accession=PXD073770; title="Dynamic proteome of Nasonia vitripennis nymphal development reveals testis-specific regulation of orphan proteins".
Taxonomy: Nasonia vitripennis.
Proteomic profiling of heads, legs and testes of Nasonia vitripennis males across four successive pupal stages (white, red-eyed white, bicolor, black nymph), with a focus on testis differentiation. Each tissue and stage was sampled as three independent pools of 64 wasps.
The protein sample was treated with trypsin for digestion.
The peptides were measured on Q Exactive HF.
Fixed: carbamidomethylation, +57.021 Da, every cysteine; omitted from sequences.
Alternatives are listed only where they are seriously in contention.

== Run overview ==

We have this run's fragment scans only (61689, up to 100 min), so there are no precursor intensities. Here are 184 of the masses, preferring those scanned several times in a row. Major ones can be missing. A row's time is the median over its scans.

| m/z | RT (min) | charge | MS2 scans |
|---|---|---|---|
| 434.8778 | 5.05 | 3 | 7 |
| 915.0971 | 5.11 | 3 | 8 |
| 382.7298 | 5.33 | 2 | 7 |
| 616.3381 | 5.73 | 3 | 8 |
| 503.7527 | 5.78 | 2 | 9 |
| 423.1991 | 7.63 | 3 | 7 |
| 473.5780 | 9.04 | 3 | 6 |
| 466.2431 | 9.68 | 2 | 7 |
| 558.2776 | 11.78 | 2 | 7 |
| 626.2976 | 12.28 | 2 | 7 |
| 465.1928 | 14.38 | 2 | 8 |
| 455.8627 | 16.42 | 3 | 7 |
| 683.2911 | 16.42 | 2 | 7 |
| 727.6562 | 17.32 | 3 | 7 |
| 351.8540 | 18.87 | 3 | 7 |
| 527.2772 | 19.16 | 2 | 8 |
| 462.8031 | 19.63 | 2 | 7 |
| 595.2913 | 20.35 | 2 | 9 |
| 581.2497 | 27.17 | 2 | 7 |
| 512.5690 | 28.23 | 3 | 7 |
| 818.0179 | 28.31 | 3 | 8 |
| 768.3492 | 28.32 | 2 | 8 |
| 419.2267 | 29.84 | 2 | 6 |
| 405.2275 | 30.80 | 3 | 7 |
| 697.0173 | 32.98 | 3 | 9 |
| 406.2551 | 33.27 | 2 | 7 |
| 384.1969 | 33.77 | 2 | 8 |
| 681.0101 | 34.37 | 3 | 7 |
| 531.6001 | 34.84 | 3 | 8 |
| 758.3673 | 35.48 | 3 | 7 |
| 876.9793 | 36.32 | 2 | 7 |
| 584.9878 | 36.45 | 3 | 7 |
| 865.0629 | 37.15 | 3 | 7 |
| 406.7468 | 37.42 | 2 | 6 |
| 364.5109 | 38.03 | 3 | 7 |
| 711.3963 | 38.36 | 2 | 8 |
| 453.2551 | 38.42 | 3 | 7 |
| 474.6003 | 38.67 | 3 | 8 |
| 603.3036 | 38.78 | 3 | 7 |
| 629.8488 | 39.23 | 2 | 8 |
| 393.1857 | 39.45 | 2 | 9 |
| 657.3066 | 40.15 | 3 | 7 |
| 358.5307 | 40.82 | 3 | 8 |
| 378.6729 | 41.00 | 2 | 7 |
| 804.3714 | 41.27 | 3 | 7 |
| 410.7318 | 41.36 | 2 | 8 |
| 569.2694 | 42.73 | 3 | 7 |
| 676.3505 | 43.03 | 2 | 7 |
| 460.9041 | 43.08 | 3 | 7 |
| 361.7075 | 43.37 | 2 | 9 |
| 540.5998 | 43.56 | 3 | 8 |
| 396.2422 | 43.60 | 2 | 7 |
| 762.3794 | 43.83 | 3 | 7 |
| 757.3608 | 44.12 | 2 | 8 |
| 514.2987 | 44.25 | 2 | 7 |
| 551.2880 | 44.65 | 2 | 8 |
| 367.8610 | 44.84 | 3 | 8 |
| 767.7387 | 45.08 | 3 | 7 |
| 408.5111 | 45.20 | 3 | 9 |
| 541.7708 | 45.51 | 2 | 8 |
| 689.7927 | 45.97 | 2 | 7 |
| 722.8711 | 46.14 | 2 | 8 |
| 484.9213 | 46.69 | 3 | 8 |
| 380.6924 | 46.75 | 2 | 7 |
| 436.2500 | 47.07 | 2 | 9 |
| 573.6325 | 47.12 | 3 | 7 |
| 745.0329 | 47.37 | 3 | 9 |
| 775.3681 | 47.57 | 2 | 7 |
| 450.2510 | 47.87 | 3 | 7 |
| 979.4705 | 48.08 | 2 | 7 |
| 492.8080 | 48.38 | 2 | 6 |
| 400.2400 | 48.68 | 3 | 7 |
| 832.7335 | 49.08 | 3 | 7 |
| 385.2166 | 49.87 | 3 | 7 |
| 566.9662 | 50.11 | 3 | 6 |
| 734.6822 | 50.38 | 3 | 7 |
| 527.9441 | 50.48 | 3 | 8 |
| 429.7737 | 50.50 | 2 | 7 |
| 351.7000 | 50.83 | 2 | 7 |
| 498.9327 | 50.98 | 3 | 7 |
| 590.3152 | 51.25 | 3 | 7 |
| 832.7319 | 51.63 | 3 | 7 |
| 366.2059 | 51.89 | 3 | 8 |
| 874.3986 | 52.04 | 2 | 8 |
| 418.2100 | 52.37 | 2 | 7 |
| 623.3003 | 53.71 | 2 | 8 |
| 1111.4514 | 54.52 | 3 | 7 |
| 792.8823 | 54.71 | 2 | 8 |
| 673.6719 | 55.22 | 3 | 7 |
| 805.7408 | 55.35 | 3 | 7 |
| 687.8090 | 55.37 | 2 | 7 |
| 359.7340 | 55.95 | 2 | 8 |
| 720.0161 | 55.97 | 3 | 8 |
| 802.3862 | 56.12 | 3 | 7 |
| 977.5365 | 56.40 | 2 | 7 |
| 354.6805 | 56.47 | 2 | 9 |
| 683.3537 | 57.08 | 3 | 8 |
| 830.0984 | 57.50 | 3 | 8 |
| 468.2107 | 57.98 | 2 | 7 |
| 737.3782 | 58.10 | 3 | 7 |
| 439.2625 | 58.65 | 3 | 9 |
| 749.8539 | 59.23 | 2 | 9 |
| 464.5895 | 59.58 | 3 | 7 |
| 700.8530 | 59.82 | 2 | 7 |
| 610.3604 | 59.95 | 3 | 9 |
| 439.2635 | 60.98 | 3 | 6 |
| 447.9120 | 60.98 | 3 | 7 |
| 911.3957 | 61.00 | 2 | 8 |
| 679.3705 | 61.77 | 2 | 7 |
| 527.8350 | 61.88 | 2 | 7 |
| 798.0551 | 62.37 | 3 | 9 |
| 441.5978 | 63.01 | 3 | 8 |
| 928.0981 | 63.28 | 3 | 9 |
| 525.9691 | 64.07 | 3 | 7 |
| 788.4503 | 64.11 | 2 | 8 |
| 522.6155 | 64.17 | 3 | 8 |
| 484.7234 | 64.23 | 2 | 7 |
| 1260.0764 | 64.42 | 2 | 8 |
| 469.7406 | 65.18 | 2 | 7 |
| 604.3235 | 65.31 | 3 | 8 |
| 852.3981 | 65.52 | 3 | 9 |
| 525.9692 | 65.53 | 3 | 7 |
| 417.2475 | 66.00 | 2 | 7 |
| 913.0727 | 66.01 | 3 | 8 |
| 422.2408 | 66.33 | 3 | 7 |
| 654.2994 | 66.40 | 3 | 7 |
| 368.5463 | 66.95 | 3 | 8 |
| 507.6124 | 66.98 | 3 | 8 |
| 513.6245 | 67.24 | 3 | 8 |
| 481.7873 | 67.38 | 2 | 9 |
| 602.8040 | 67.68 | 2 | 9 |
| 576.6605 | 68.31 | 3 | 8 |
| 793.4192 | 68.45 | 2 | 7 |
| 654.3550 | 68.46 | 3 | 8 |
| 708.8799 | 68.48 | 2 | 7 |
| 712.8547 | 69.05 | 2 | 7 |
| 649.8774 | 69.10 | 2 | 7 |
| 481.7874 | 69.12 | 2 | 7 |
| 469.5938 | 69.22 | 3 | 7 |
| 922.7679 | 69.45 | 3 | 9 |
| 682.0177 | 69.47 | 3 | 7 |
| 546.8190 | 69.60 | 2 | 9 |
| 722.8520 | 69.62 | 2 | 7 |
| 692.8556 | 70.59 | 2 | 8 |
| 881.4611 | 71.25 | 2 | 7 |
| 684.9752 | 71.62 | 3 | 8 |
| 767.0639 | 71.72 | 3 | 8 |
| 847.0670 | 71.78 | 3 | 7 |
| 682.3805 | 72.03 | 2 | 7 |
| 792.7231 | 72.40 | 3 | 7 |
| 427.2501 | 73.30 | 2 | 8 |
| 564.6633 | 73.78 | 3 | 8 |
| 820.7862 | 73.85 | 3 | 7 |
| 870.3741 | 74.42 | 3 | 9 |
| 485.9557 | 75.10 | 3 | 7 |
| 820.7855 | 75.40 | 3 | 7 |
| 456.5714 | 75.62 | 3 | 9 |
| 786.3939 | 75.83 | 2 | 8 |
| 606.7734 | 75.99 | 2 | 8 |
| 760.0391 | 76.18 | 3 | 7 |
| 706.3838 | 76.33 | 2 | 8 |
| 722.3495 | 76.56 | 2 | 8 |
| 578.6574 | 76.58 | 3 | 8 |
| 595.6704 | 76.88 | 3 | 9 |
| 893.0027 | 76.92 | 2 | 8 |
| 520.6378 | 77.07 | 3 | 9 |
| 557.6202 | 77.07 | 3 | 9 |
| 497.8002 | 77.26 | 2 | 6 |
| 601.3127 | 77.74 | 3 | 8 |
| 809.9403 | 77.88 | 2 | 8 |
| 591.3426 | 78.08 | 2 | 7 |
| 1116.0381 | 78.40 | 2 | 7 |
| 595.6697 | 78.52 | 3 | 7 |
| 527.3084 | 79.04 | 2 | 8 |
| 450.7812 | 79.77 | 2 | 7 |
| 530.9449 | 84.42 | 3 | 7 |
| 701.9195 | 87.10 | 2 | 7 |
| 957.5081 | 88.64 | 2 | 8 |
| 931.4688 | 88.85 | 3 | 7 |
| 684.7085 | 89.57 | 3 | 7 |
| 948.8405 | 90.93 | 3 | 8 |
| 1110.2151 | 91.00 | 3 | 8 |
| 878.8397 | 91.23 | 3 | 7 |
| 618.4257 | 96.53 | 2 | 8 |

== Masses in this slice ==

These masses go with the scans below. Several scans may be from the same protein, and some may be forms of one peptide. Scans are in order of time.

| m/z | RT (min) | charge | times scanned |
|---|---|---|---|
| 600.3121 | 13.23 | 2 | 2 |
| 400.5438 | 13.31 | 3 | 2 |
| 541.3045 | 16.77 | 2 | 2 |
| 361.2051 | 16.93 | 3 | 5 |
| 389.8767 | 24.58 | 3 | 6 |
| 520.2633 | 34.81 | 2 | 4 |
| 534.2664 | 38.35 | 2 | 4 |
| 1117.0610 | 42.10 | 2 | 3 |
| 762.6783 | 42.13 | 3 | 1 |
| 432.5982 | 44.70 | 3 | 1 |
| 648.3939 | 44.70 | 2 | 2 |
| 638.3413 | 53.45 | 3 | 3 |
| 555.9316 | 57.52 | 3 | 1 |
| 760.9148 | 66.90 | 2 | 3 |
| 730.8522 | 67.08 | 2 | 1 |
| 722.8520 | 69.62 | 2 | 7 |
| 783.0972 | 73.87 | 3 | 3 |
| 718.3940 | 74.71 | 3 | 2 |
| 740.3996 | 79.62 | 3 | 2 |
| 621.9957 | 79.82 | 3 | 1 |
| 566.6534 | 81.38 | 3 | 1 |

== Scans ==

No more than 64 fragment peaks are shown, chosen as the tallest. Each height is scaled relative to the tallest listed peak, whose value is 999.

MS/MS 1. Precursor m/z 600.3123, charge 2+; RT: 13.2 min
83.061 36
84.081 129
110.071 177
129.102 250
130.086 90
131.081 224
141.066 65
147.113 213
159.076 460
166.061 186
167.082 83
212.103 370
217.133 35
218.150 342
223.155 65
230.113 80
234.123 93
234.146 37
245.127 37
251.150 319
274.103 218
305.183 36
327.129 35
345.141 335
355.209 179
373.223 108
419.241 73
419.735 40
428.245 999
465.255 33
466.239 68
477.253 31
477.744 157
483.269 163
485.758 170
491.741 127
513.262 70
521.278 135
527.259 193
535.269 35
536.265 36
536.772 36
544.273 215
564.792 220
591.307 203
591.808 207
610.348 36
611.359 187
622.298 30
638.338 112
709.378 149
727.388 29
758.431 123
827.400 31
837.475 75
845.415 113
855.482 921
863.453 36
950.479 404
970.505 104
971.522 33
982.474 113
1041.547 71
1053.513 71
Explained peaks:
mz,ion
84.081,imm K-17
110.071,imm H
129.102,y1-18
130.086,y1-17
131.081,a2
141.066,b2-18
147.113,y1
159.076,b2
212.103,b3-18
217.133,internal-PF-28
218.150,y2
230.113,b3
245.127,internal-PF
274.103,internal-SAD
327.129,b4-18
345.141,b4
355.209,y3
373.223,internal-PFK
419.735,y7-17^2+
428.245,y7^2+
465.255,y4-18
466.239,y4-17
483.269,y4
485.758,y8^2+
491.741,b9^2+
521.278,y9^2+
527.259,b10^2+
564.792,y10^2+
591.307,parent-18^2+
591.808,parent-18^2+ isotope
611.359,y5
638.338,internal-PFKQH
709.378,internal-PFKQHA
758.431,y6
827.400,b8-18
845.415,b8
855.482,y7
970.505,y8
982.474,b9
1041.547,y9
1053.513,b10
First choice: ASADPFKQHAK, firm
Source protein: Apolipophorins (100120378, A0A7M7G5E8)

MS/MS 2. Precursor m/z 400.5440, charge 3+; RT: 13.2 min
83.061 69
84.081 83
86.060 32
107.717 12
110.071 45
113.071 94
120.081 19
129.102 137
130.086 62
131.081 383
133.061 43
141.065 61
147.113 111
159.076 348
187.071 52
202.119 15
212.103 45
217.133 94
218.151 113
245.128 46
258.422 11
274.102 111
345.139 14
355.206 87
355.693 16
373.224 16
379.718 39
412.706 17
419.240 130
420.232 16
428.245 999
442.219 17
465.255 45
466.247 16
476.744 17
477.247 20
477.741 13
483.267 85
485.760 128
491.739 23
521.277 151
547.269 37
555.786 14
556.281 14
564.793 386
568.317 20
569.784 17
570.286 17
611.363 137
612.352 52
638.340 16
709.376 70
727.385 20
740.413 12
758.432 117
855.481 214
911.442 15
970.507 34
The same neutral mass as scan 1, in a different charge state and at about the same time. Shared peaks include that scan's y5, y6, y7, y7^2+, y8, y8^2+, y9^2+ and y10^2+.
Explained peaks:
mz,ion
84.081,imm K-17
110.071,imm H
120.081,imm F
129.102,y1-18
130.086,y1-17
131.081,a2
141.065,b2-18
147.113,y1
159.076,b2
187.071,internal-AD
202.119,a3
212.103,b3-18
217.133,internal-PF-28
218.151,y2
245.128,internal-PF
274.102,internal-SAD
345.139,b4
355.206,y3
373.224,internal-PFK
379.718,y6^2+
428.245,y7^2+
465.255,y4-18
477.247,y8-17^2+
483.267,y4
485.760,y8^2+
491.739,b9^2+
521.277,y9^2+
555.786,y10-18^2+
556.281,y10-17^2+
564.793,y10^2+
611.363,y5
638.340,internal-PFKQH
709.376,internal-PFKQHA
758.432,y6
855.481,y7
970.507,y8
First choice: ASADPFKQHAK, firm
Source protein: Apolipophorins (100120378, A0A7M7G5E8)

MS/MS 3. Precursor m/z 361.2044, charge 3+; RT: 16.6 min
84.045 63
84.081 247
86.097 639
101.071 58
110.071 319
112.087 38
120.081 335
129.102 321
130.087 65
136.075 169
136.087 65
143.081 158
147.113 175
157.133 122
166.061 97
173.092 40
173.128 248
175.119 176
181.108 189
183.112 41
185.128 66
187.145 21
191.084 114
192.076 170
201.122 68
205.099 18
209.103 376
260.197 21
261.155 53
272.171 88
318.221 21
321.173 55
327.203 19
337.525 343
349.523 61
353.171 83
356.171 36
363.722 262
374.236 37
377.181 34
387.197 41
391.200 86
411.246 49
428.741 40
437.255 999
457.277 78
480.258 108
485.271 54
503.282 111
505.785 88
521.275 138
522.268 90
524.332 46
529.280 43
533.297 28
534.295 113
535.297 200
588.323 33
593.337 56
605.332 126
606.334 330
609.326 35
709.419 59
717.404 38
Explained peaks:
mz,ion
84.045,imm Q-17
86.097,imm L/I
101.071,imm Q
110.071,imm H
112.087,imm R-17
120.081,imm F
175.119,y1
181.108,a2
205.099,internal-FG
209.103,b2
272.171,y2
337.525,y8^3+
356.171,b3
363.722,y6^2+
411.246,y3-17
428.741,y7-17^2+
437.255,y7^2+
505.785,y8^2+
524.332,y4-17
First choice: AHFGQIRPR, firm
Source protein: Apolipophorins (100120378, A0A7M7G5E8)

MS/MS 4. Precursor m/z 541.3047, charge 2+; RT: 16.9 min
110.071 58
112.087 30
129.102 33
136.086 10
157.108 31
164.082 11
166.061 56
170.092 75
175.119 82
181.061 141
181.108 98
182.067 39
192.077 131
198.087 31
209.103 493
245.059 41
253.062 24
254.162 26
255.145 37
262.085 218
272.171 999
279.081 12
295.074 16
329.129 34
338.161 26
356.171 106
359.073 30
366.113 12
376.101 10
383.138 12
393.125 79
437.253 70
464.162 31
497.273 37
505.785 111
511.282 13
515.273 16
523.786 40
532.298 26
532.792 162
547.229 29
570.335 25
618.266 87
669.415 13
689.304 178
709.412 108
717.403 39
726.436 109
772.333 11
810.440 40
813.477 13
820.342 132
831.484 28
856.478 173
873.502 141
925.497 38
Same neutral mass as scan 3, at another charge and at about the same time. Shared peaks include that scan's b2, b3, y1, y2, y7^2+ and y8^2+.
Explained peaks:
mz,ion
110.071,imm H
112.087,imm R-17
157.108,y1-18
175.119,y1
181.108,a2
209.103,b2
254.162,y2-18
255.145,y2-17
272.171,y2
338.161,b3-18
356.171,b3
437.253,y7^2+
497.273,y8-17^2+
505.785,y8^2+
532.298,parent-18^2+
532.792,parent-17^2+
669.415,y5
709.412,y6-17
726.436,y6
810.440,b7
856.478,y7-17
873.502,y7
First choice: AHFGQIRPR, firm
Source protein: Apolipophorins (100120378, A0A7M7G5E8)
Probable co-eluting peptide: NM(+15.99)MAACDPR, 2+, precursor 541.21. Ions: b2 262.085, b3 393.125, b4 464.162, y4 547.229, y5 618.266, y6 689.304, y7 820.342

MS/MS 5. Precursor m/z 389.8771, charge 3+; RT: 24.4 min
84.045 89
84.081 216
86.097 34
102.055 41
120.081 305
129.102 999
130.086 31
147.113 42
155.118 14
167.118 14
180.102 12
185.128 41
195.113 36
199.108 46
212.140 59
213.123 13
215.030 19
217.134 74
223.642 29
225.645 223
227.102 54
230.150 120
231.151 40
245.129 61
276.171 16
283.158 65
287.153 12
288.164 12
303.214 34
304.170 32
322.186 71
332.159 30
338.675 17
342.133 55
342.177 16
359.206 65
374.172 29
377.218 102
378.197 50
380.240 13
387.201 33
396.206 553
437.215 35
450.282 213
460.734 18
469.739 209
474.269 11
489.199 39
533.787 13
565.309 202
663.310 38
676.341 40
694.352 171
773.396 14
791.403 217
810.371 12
Explained peaks:
mz,ion
84.045,imm E-18
84.081,imm K-17
102.055,imm E
120.081,imm F
129.102,y1-18
130.086,y1-17
147.113,y1
199.108,internal-PE-28
212.140,b2-18
213.123,b2-17
217.134,y3-17^2+
225.645,y3^2+
227.102,internal-PE
230.150,b2
245.129,internal-FP
276.171,internal-KF
283.158,y4^2+
303.214,y2
338.675,y5-18^2+
359.206,b3-18
374.172,internal-FPE
377.218,b3
387.201,y6-18^2+
396.206,y6^2+
450.282,y3
460.734,y7-18^2+
469.739,y7^2+
474.269,b4
489.199,internal-FPED
533.787,y8^2+
565.309,y4
676.341,y5-18
694.352,y5
773.396,y6-18
791.403,y6
First choice: TKFPEDFRK, firm
Source protein: Apolipophorins (100120378, A0A7M7G5E8)

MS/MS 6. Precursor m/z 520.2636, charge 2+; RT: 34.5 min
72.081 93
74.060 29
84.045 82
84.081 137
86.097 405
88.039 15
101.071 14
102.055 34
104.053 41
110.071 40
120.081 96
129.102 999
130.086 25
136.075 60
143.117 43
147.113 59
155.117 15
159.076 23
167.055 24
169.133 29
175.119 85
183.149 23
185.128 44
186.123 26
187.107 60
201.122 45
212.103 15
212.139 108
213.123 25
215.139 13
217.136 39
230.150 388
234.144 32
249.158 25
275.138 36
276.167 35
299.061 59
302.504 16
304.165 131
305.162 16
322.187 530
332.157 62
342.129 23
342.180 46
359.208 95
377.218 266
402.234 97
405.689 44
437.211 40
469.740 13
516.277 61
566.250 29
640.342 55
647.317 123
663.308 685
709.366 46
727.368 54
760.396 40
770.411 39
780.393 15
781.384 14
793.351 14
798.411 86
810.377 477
Relative to scan 5, the neutral mass is about 128.10 Da lighter. Recurring here: scan 5's b2 and b3. Moved by the same mass: scan 5's y2 to 175.119 (y1 here), y3 to 322.187 (y2 here), y4 to 437.211 (y3 here), y5 to 566.250 (y4 here), y6 to 663.308 (y5 here).
Explained peaks:
mz,ion
74.060,a1
84.045,imm E-18
84.081,imm K-17
88.039,imm D
102.055,imm E
120.081,imm F
175.119,y1
212.139,b2-18
213.123,b2-17
230.150,b2
276.167,internal-KF
305.162,y2-17
322.187,y2
332.157,y5^2+
342.129,internal-PED
359.208,b3-18
377.218,b3
405.689,y6^2+
437.211,y3
469.740,y7^2+
566.250,y4
663.308,y5
793.351,y6-17
810.377,y6
First choice: TKFPEDFR, firm
Source protein: Apolipophorins (100120378, A0A7M7G5E8)

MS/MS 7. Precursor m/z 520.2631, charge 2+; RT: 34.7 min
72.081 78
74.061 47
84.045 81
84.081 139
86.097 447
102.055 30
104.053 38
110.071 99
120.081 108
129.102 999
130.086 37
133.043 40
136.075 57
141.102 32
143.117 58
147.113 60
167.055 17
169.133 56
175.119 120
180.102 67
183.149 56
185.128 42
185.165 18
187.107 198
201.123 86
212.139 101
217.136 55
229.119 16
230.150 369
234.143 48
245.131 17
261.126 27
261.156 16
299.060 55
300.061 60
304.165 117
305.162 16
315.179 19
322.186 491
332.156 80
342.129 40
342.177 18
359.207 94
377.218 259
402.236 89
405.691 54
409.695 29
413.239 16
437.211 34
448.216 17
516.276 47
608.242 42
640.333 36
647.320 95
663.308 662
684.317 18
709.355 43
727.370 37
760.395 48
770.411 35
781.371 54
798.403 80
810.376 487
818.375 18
The same precursor as scan 6 and at about the same time. Recurring here: that scan's b3, y1, y2, y3, y5, y5^2+, y6 and y6^2+.
Explained peaks:
mz,ion
74.061,a1
84.045,imm E-18
84.081,imm K-17
102.055,imm E
120.081,imm F
175.119,y1
212.139,b2-18
230.150,b2
305.162,y2-17
322.186,y2
332.156,y5^2+
342.129,internal-PED
359.207,b3-18
377.218,b3
405.691,y6^2+
437.211,y3
663.308,y5
810.376,y6
First choice: TKFPEDFR, firm
Source protein: Apolipophorins (100120378, A0A7M7G5E8)

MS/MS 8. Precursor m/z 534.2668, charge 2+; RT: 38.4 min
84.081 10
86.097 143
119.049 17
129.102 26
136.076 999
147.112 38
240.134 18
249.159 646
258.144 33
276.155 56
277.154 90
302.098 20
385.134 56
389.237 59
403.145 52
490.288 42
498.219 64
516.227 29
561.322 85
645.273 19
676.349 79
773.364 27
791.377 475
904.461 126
Explained peaks:
mz,ion
84.081,imm K-17
86.097,imm L/I
129.102,y1-18
136.076,imm Y
147.112,y1
249.159,a2
258.144,y2-18
276.155,y2
277.154,b2
302.098,internal-DDA
389.237,y3
403.145,internal-DDAT
490.288,y4
561.322,y5
676.349,y6
773.364,y7-18
791.377,y7
904.461,y8
First choice: YLDDATLEK, firm
Source protein: Apolipophorins (100120378, A0A7M7G5E8)

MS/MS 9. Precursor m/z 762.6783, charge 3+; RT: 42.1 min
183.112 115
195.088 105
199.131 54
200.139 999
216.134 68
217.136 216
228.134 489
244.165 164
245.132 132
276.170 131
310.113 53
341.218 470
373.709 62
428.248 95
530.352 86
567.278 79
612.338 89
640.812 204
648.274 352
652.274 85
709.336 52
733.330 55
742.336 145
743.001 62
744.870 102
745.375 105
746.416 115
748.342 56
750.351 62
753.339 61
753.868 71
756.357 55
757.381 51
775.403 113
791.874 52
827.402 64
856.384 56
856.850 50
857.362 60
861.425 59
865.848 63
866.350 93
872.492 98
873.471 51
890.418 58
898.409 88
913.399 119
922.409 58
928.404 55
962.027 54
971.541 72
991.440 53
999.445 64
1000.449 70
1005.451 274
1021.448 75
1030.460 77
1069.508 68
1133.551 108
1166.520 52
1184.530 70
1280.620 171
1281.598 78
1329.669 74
Explained peaks:
mz,ion
200.139,a2
228.134,b2
341.218,b3
373.709,y6^2+
428.248,b4
746.416,y6
856.850,y14-18^2+
865.848,y14^2+
866.350,y14^2+ isotope
First choice: NILSKPFADQEEDSEIRNK with an iron(III) ion in place of three protons (+52.911 Da); the site is not settled, tentative
Source protein: Apolipophorins (100120378, A0A7M7G5E8), if the peptide is right

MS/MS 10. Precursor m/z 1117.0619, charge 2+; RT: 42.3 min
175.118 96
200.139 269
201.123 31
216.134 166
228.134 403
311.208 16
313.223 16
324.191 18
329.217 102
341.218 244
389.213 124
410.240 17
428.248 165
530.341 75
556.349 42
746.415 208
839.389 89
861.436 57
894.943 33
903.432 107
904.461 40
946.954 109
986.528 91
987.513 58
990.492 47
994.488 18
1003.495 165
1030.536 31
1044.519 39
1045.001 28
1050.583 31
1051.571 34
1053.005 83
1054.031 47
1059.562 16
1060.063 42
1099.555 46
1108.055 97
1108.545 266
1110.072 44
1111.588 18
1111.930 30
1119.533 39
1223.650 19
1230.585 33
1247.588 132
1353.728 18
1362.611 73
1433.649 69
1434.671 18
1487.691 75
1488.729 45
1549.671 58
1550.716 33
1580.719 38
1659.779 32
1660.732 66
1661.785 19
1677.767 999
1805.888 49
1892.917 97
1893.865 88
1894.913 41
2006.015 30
Explained peaks:
mz,ion
200.139,a2
201.123,internal-LS
216.134,internal-SK
228.134,b2
311.208,internal-LSK-18
313.223,a3
324.191,b3-17
329.217,internal-LSK
341.218,b3
410.240,b4-18
428.248,b4
530.341,y4
556.349,b5
746.415,y6
839.389,y14^2+
861.436,y7
903.432,y15^2+
946.954,y16^2+
986.528,b9
990.492,y8
994.488,y17-18^2+
1003.495,y17^2+
1108.055,parent-18^2+
1108.545,parent-17^2+
1119.533,y9
1247.588,y10
1362.611,y11
1433.649,y12
1487.691,b13
1580.719,y13
1659.779,y14-18
1660.732,y14-17
1677.767,y14
1805.888,y15
1892.917,y16
First choice: NILSKPFADQEEDSEIRNK, firm
Source protein: Apolipophorins (100120378, A0A7M7G5E8)

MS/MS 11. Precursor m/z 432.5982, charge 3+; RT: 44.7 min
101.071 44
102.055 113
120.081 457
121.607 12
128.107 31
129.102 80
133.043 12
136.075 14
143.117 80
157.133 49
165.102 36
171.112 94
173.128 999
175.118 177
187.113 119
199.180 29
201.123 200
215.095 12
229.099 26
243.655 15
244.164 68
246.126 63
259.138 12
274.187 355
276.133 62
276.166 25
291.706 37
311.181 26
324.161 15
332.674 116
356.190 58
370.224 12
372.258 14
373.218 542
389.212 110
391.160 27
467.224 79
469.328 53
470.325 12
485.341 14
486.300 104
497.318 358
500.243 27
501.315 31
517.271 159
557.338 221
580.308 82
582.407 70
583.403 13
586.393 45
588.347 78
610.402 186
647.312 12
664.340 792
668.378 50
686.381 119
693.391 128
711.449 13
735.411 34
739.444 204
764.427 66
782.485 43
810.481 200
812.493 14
Explained peaks:
mz,ion
102.055,imm E
120.081,b2-17^2+
175.118,y1
187.113,y3^2+
243.655,y4^2+
259.138,y2-17
276.166,y2
356.190,y3-17
370.224,b7^2+
373.218,y3
486.300,y4
497.318,b5
557.338,y5
582.407,a6
610.402,b6
686.381,y6
711.449,a7
739.444,b7
782.485,a8
810.481,b8
First choice: VRVAAIEALPTR, firm
Source protein: Apolipophorins (100120378, A0A7M7G5E8)

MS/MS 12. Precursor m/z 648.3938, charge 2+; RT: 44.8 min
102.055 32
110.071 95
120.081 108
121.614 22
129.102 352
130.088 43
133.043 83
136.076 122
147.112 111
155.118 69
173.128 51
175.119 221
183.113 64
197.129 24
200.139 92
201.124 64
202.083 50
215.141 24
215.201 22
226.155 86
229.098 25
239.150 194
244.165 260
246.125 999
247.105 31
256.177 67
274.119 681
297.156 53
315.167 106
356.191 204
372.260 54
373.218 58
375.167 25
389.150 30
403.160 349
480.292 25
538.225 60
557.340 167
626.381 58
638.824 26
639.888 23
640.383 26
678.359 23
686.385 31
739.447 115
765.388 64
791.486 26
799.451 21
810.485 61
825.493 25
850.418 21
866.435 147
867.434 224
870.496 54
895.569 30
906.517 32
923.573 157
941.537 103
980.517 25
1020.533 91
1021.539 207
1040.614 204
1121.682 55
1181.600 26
Same neutral mass as scan 11, in a different charge state and at about the same time. The peaks in common include that scan's b7, b8, y1, y3, y5 and y6.
Explained peaks:
mz,ion
102.055,imm E
175.119,y1
239.150,b2-17
256.177,b2
356.191,y3-17
373.218,y3
480.292,b5-17
557.340,y5
639.888,parent-17^2+
686.385,y6
739.447,b7
810.485,b8
870.496,y8
895.569,a9
923.573,b9
941.537,y9
1040.614,y10
1121.682,b11
First choice: VRVAAIEALPTR, firm
Source protein: Apolipophorins (100120378, A0A7M7G5E8)
Probable co-eluting peptide: ISNITSGFNNVK, 2+, precursor 647.34. Ions: y1 147.112, b2 201.124, b3 315.167, y6 678.359, y7 765.388, y8 866.435

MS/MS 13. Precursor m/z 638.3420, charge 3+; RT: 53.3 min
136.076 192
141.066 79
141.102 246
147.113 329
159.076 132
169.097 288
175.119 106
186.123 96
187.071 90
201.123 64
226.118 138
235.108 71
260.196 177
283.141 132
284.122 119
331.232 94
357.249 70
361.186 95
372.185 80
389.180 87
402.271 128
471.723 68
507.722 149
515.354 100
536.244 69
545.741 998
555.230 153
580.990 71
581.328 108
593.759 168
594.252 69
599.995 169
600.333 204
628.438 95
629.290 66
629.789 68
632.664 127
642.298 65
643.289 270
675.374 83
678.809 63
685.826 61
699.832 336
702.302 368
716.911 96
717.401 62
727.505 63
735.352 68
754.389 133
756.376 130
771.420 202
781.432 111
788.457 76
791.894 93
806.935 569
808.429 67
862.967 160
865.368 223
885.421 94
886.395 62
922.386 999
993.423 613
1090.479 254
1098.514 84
Explained peaks:
mz,ion
147.113,y1
235.108,b5-17^2+
260.196,y2
283.141,b3-18
284.122,b3-17
331.232,y3
372.185,b4
402.271,y4
471.723,b9^2+
515.354,y5
536.244,b10^2+
580.990,y16^3+
581.328,y16^3+ isotope
593.759,b11^2+
599.995,y17^3+
600.333,y17^3+ isotope
628.438,y6
632.664,parent-17^3+
643.289,b12^2+
699.832,b13^2+
727.505,y7
756.376,b7
771.420,y14^2+
791.894,b15^2+
806.935,y15^2+
First choice: DGKANNRADEDVIIAALK, firm
Source protein: Apolipophorins (100120378, A0A7M7G5E8)
Probable co-eluting peptide: ADPAGYFCGYR, 2+, precursor 638.77. Ions: y1 175.119, b2 187.071, y4 555.230, y5 702.302, y6 865.368, y7 922.386, y8 993.423, y9 1090.479

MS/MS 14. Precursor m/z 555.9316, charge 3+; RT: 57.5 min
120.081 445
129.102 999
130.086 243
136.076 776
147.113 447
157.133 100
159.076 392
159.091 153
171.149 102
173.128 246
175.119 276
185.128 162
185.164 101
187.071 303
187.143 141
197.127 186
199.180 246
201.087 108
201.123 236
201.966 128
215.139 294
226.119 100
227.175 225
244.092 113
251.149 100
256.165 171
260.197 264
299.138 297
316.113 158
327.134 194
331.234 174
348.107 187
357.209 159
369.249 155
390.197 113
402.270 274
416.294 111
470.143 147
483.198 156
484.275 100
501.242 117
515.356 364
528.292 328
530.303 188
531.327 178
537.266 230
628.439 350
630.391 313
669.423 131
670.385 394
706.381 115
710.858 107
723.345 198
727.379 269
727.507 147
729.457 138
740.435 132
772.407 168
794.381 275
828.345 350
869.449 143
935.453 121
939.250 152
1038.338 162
Against scan 13, this peptide measures about 247.23 Da lighter. Shared peaks include scan 13's y1, y2, y3, y4, y5, y6 and y7. Shifted by that mass, divided by the ion's charge: scan 13's b9^2+ to 348.107 (b6^2+ here), b11^2+ to 470.143 (b8^2+ here).
Explained peaks:
mz,ion
129.102,y1-18
130.086,y1-17
147.113,y1
260.197,y2
331.234,y3
348.107,b6^2+
402.270,y4
470.143,b8^2+
515.356,y5
628.439,y6
727.507,y7
1038.338,b9
First choice: ANNRADEDVIIAALK, carrying an iron(III) ion in place of three protons (+52.911 Da) at an undetermined site, good
Source protein: Apolipophorins (100120378, A0A7M7G5E8)

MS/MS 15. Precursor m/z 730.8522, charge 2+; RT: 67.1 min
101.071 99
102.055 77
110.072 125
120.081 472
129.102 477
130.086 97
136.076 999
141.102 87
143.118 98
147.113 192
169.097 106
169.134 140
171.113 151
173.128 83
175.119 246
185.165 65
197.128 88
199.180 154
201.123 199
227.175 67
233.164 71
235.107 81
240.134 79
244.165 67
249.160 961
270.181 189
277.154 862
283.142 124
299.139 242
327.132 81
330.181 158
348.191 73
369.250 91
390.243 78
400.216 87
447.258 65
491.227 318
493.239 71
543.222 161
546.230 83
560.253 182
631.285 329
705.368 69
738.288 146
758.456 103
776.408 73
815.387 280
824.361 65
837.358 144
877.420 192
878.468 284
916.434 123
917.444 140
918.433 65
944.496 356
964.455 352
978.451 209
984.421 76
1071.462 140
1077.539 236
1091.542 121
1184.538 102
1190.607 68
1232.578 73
Explained peaks:
mz,ion
120.081,imm F
129.102,y1-18
130.086,y1-17
136.076,imm Y
147.113,y1
249.160,a2
277.154,b2
330.181,internal-LSF-18
348.191,internal-LSF
390.243,b3
447.258,internal-LSFV
738.288,y6
837.358,y7
984.421,y8
1071.462,y9
1184.538,y10
First choice: IYLSFVACP(+15.99)CSK, speculative
Source protein: Apolipophorins (100120378, A0A7M7G5E8), if the peptide is right

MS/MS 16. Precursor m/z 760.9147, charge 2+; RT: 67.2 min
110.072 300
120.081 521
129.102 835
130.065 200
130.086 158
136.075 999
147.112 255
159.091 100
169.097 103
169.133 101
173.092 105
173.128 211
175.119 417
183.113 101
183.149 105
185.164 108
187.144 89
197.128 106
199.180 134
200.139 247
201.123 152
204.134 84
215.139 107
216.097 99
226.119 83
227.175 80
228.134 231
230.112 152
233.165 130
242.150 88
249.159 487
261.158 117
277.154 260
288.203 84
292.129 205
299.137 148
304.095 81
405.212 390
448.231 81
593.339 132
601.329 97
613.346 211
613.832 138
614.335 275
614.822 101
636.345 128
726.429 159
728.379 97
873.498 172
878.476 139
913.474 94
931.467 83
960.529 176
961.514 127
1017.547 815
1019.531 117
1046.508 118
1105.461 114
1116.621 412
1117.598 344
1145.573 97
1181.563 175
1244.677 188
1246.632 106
Explained peaks:
mz,ion
110.072,imm H
120.081,imm F
136.075,imm Y
175.119,y1
187.144,internal-IT-28
197.128,internal-IT-18
200.139,internal-QV-28
215.139,internal-IT
228.134,internal-QV
233.165,internal-FI-28
249.159,a2
261.158,internal-FI
277.154,b2
288.203,y2
292.129,internal-YQ
405.212,b3
613.346,y5
613.832,y11-18^2+
614.335,y11-17^2+
726.429,y6
873.498,y7
960.529,y8
1017.547,y9
1116.621,y10
1244.677,y11
First choice: IYQVGSFITSHLR, firm
Source protein: Apolipophorins (100120378, A0A7M7G5E8)

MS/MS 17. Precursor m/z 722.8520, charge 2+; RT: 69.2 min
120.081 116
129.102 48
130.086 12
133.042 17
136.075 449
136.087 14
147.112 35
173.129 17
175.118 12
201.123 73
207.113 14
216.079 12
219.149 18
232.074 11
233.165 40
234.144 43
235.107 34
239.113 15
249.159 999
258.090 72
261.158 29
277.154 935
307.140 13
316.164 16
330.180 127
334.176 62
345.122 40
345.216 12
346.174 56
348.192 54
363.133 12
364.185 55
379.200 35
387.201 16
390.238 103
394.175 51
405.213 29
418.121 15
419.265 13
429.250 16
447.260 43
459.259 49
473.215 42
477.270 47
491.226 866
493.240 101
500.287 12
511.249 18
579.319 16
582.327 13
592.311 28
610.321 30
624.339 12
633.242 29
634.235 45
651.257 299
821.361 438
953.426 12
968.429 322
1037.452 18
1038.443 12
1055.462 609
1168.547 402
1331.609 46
Explained peaks:
mz,ion
120.081,imm F
129.102,y1-18
130.086,y1-17
133.042,imm C(cam)
136.075,imm Y
147.112,y1
173.129,internal-LS-28
201.123,internal-LS
207.113,internal-SF-28
232.074,internal-AC
234.144,y2
235.107,internal-SF
249.159,a2
258.090,internal-CP
277.154,b2
316.164,internal-SFV-18
330.180,internal-LSF-18
334.176,internal-SFV
345.122,internal-PCS
346.174,internal-YLS-18
348.192,internal-LSF
364.185,internal-YLS
390.238,b3
394.175,y3
405.213,internal-SFVA
418.121,internal-CPC
447.260,internal-LSFV
459.259,b4-18
473.215,y4-18
477.270,b4
491.226,y4
624.339,b5
633.242,y5-18
634.235,y5-17
651.257,y5
821.361,y7
968.429,y8
1037.452,y9-18
1038.443,y9-17
1055.462,y9
1168.547,y10
1331.609,y11
First choice: IYLSFVACPCSK, firm
Source protein: Apolipophorins (100120378, A0A7M7G5E8)

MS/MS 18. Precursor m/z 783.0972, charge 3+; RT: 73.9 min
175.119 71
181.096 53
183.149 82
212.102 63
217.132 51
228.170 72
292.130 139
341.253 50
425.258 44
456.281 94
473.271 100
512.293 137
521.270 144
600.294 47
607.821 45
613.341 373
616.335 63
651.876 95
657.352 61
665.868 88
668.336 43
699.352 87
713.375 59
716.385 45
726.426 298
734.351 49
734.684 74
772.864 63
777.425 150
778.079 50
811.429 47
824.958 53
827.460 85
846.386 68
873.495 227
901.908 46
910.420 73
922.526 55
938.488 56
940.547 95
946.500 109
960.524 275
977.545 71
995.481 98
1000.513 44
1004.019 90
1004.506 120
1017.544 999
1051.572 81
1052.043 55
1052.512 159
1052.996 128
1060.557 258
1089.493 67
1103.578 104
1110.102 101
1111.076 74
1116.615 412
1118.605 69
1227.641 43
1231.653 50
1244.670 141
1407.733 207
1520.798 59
Compared with scan 16, the neutral mass is about 826.45 Da heavier. Shared peaks include scan 16's y1, y5, y6, y7, y8, y9, y10 and y11. Moved by the same mass: that scan's b3 to 1231.653 (b10 here).
Explained peaks:
mz,ion
175.119,y1
228.170,b2
292.130,internal-YQ
341.253,b3
425.258,y3
456.281,b4
512.293,y4
607.821,b10-17^2+
613.341,y5
616.335,b10^2+
657.352,b11-17^2+
665.868,b11^2+
726.426,y6
777.425,parent-17^3+
811.429,b14^2+
824.958,y14^2+
827.460,b7
873.495,y7
922.526,b8-18
940.547,b8
946.500,y16^2+
960.524,y8
1000.513,y9-17
1004.019,y17^2+
1017.544,y9
1052.043,y18-17^2+
1060.557,y18^2+
1110.102,y19^2+
1116.615,y10
1227.641,y11-17
1231.653,b10
1244.670,y11
1407.733,y12
1520.798,y13
First choice: KVLDNEKIYQVGSFITSHLR, firm
Source protein: Apolipophorins (100120378, A0A7M7G5E8)

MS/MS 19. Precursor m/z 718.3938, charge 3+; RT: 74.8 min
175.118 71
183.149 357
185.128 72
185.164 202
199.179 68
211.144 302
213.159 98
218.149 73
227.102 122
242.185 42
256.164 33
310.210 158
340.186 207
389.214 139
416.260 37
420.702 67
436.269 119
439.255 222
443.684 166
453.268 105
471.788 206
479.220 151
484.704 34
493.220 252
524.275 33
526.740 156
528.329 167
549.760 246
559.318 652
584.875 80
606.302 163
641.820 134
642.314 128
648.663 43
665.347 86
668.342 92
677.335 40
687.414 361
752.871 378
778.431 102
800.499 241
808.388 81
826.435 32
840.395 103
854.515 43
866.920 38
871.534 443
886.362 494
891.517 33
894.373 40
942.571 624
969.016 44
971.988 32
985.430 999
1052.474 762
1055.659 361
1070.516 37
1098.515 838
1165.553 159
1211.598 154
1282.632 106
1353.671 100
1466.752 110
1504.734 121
Explained peaks:
mz,ion
185.128,internal-IA
218.149,y2
242.185,internal-LK
256.164,internal-IAA
389.214,y4
436.269,y9^2+
443.684,b8^2+
471.788,y10^2+
484.704,b9-17^2+
493.220,b9^2+
528.329,y11^2+
549.760,b10^2+
559.318,y6
584.875,y12^2+
606.302,b11^2+
641.820,b12^2+
677.335,b13^2+
687.414,y7
800.499,y8
826.435,b16^2+
854.515,y9-17
871.534,y9
886.362,b8
942.571,y10
985.430,b9
1055.659,y11
1070.516,a10
1098.515,b10
1211.598,b11
1282.632,b12
1353.671,b13
1466.752,b14
First choice: ANNRADEDVIIAALKGLGNAK, firm
Source protein: Apolipophorins (100120378, A0A7M7G5E8)
Probable co-eluting peptide: IVPIVEPEILPDGDHDLQR, 3+, precursor 719.05. Ions: y1 175.118, b2 213.159, b3 310.210, y3 416.260, y5 668.342, y7 840.395, y9 1052.474, y10 1165.553, y13 1504.734

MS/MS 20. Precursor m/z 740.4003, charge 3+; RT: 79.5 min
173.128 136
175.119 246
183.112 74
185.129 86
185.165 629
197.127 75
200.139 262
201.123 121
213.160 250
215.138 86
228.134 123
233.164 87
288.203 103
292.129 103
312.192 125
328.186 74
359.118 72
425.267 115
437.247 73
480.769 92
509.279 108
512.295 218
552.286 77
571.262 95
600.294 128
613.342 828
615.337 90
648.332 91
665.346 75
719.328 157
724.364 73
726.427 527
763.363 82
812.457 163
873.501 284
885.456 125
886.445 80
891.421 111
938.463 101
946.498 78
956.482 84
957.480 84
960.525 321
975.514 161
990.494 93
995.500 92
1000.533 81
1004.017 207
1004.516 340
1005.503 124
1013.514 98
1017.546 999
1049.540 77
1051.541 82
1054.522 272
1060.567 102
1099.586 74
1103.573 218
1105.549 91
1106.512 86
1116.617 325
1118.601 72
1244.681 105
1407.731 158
Relative to scan 18, this peptide measures about 128.09 Da lighter. The peaks in common include scan 18's y8, y9, y10, y11, y12, y16^2+, y17^2+ and y18^2+. Moved by the same mass, divided by the ion's charge: scan 18's b3 to 213.160 (b2 here), b4 to 328.186 (b3 here), b8 to 812.457 (b7 here), b10 to 1103.573 (b9 here), b10^2+ to 552.286 (b9^2+ here).
Explained peaks:
mz,ion
175.119,y1
185.165,a2
197.127,internal-IT-18
200.139,internal-QV-28
213.160,b2
215.138,internal-IT
228.134,internal-QV
288.203,y2
292.129,internal-YQ
328.186,b3
359.118,internal-DNE
425.267,y3
437.247,y7^2+
480.769,y8^2+
509.279,y9^2+
512.295,y4
552.286,b9^2+
571.262,b5
613.342,y5
665.346,b12-17^2+
726.427,y6
812.457,b7
873.501,y7
946.498,y16^2+
957.480,b17-18^2+
960.525,y8
975.514,b8
995.500,y17-17^2+
1000.533,y9-17
1004.017,y17^2+
1004.516,y17^2+ isotope
1017.546,y9
1051.541,y18-18^2+
1060.567,y18^2+
1099.586,y10-17
1103.573,b9
1116.617,y10
1244.681,y11
1407.731,y12
First choice: VLDNEKIYQVGSFITSHLR, firm
Source protein: Apolipophorins (100120378, A0A7M7G5E8)

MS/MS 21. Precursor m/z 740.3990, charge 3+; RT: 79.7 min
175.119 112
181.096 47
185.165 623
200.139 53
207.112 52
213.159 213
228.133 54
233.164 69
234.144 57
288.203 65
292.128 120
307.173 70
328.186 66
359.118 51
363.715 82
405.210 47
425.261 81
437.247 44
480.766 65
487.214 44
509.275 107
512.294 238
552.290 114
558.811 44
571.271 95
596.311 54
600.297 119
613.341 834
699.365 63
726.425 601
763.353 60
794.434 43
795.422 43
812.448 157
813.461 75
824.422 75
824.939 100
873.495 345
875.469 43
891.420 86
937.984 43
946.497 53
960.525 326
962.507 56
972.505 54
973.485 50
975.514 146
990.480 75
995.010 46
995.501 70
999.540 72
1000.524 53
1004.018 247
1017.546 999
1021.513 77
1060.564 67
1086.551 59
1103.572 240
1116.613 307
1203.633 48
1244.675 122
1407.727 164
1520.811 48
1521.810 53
The same precursor as scan 20 and at about the same time. Recurring here: scan 20's y9, y9^2+, y10, y11, y12, y16^2+, y17^2+ and y18^2+.
Explained peaks:
mz,ion
175.119,y1
185.165,a2
200.139,internal-QV-28
213.159,b2
228.133,internal-QV
288.203,y2
292.128,internal-YQ
307.173,y5^2+
328.186,b3
359.118,internal-DNE
363.715,y6^2+
405.210,internal-IYQ
425.261,y3
437.247,y7^2+
480.766,y8^2+
487.214,internal-DNEK
509.275,y9^2+
512.294,y4
552.290,b9^2+
558.811,y10^2+
571.271,b5
596.311,y5-17
613.341,y5
699.365,b6
726.425,y6
794.434,b7-18
795.422,b7-17
812.448,b7
873.495,y7
937.984,y16-17^2+
946.497,y16^2+
960.525,y8
975.514,b8
995.010,y17-18^2+
995.501,y17-17^2+
999.540,y9-18
1000.524,y9-17
1004.018,y17^2+
1017.546,y9
1060.564,y18^2+
1086.551,b9-17
1103.572,b9
1116.613,y10
1244.675,y11
1407.727,y12
1520.811,y13
1521.810,y13 isotope
First choice: VLDNEKIYQVGSFITSHLR, firm
Source protein: Apolipophorins (100120378, A0A7M7G5E8)

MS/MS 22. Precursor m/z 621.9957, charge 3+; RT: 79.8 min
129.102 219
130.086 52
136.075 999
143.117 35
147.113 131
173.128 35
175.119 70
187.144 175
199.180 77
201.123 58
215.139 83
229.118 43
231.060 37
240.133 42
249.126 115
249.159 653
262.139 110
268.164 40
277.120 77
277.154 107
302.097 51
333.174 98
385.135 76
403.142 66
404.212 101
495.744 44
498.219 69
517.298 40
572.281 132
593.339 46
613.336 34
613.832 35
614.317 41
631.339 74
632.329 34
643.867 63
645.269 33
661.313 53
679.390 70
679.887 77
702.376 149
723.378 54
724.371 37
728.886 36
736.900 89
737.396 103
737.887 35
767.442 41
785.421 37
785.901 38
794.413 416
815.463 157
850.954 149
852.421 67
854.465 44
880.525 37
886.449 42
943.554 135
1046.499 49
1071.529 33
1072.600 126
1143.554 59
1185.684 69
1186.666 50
Against scan 8, this peptide measures about 796.45 Da heavier. The peaks in common include that scan's b2 and y1. Moved by the same mass: scan 8's y2 to 1072.600 (y10 here), y3 to 1185.684 (y11 here).
Explained peaks:
mz,ion
129.102,y1-18
130.086,y1-17
136.075,imm Y
147.113,y1
187.144,internal-TL-28
201.123,internal-LD-28
215.139,internal-TL
229.118,internal-LD
231.060,internal-DD
249.159,a2
262.139,y2
277.154,b2
302.097,internal-DDA
333.174,y3
403.142,internal-DDAT
404.212,y4
517.298,y5
593.339,y11^2+
613.336,y6-18
614.317,y6-17
631.339,y6
643.867,y12^2+
679.390,y13^2+
679.887,y13^2+ isotope
702.376,y7
736.900,y14^2+
737.396,y14^2+ isotope
785.901,y15-17^2+
794.413,y15^2+
815.463,y8
850.954,y16^2+
943.554,y9
1072.600,y10
1185.684,y11
First choice: YLDDATLEKLANIAADK, firm
Source protein: Apolipophorins (100120378, A0A7M7G5E8)

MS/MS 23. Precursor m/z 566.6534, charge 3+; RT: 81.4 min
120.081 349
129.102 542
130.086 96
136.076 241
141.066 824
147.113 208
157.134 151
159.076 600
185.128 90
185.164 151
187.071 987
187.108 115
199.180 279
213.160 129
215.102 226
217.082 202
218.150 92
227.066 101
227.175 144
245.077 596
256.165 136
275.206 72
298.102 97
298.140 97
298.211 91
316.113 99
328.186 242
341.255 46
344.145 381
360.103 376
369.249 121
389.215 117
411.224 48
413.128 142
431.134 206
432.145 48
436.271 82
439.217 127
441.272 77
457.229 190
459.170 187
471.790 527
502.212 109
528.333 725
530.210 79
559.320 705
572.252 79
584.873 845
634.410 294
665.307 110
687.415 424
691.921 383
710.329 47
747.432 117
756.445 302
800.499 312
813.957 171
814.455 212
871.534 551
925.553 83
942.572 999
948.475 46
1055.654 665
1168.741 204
Relative to scan 19, the neutral mass is about 455.22 Da lighter. Shared peaks include scan 19's y8, y9, y9^2+, y10, y10^2+, y11, y11^2+ and y12^2+. Moved by the same mass: scan 19's b9 to 530.210 (b5 here).
Explained peaks:
mz,ion
129.102,y1-18
130.086,y1-17
147.113,y1
157.134,internal-IA-28
159.076,a2
185.128,internal-IA
185.164,internal-VI-28
187.071,b2
187.108,internal-DV-28
199.180,internal-II-28
213.160,internal-VI
215.102,internal-DV
217.082,internal-DE-28
218.150,y2
227.066,internal-DE-18
227.175,internal-II
245.077,internal-DE
256.165,internal-IAA
298.102,b3-18
298.211,internal-IIA
316.113,b3
328.186,internal-DVI
344.145,internal-EDV
360.103,internal-DED
369.249,internal-IIAA
389.215,y4
413.128,b4-18
436.271,y9^2+
441.272,internal-DVII
457.229,internal-EDVI
459.170,internal-DEDV
471.790,y10^2+
502.212,a5
528.333,y11^2+
530.210,b5
559.320,y6
584.873,y12^2+
634.410,y13^2+
687.415,y7
691.921,y14^2+
747.432,y15-18^2+
756.445,y15^2+
800.499,y8
813.957,y16^2+
814.455,y16^2+ isotope
871.534,y9
925.553,y10-17
942.572,y10
1055.654,y11
1168.741,y12
First choice: ADEDVIIAALKGLGNAK, firm
Source protein: Apolipophorins (100120378, A0A7M7G5E8)

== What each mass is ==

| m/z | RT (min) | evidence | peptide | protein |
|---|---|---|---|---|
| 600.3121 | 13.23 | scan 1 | ASADPFKQHAK | Apolipophorins (A0A7M7G5E8) |
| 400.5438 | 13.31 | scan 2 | ASADPFKQHAK | Apolipophorins (A0A7M7G5E8) |
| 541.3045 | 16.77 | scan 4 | AHFGQIRPR | Apolipophorins (A0A7M7G5E8) |
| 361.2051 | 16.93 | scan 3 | AHFGQIRPR | Apolipophorins (A0A7M7G5E8) |
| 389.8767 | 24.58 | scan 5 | TKFPEDFRK | Apolipophorins (A0A7M7G5E8) |
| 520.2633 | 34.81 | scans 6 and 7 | TKFPEDFR | Apolipophorins (A0A7M7G5E8) |
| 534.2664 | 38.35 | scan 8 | YLDDATLEK | Apolipophorins (A0A7M7G5E8) |
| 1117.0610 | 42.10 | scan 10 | NILSKPFADQEEDSEIRNK | Apolipophorins (A0A7M7G5E8) |
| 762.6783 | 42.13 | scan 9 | NILSKPFADQEEDSEIRNK + an iron(III) ion in place of three protons (+52.911 Da) (site open) (only a guess) | Apolipophorins (A0A7M7G5E8), if the peptide is right |
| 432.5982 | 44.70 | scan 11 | VRVAAIEALPTR | Apolipophorins (A0A7M7G5E8) |
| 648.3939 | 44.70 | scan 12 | VRVAAIEALPTR | Apolipophorins (A0A7M7G5E8) |
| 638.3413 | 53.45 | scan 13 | DGKANNRADEDVIIAALK | Apolipophorins (A0A7M7G5E8) |
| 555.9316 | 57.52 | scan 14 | ANNRADEDVIIAALK with an iron(III) ion in place of three protons (+52.911 Da); the site is not settled | Apolipophorins (A0A7M7G5E8) |
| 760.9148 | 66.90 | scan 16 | IYQVGSFITSHLR | Apolipophorins (A0A7M7G5E8) |
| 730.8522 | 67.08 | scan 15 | IYLSFVACP(+15.99)CSK (only a guess) | Apolipophorins (A0A7M7G5E8), if the peptide is right |
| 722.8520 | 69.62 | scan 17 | IYLSFVACPCSK | Apolipophorins (A0A7M7G5E8) |
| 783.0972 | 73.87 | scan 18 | KVLDNEKIYQVGSFITSHLR | Apolipophorins (A0A7M7G5E8) |
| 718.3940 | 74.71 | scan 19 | ANNRADEDVIIAALKGLGNAK | Apolipophorins (A0A7M7G5E8) |
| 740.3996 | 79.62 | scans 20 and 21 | VLDNEKIYQVGSFITSHLR | Apolipophorins (A0A7M7G5E8) |
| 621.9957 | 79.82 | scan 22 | YLDDATLEKLANIAADK | Apolipophorins (A0A7M7G5E8) |
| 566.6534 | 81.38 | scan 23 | ADEDVIIAALKGLGNAK | Apolipophorins (A0A7M7G5E8) |

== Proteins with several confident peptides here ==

- Scans 1, 2, 3, 4, 5, 6, 7, 8, 10, 11, 12, 13, 14, 16, 17, 18, 19, 20, 21, 22 and 23: 16 peptides of Apolipophorins (100120378, A0A7M7G5E8). These scans cover residues 456-496, 502-513, 520-550, 557-576 and 580-608 of its 3385 residues. Scans 9 and 15 may belong here too.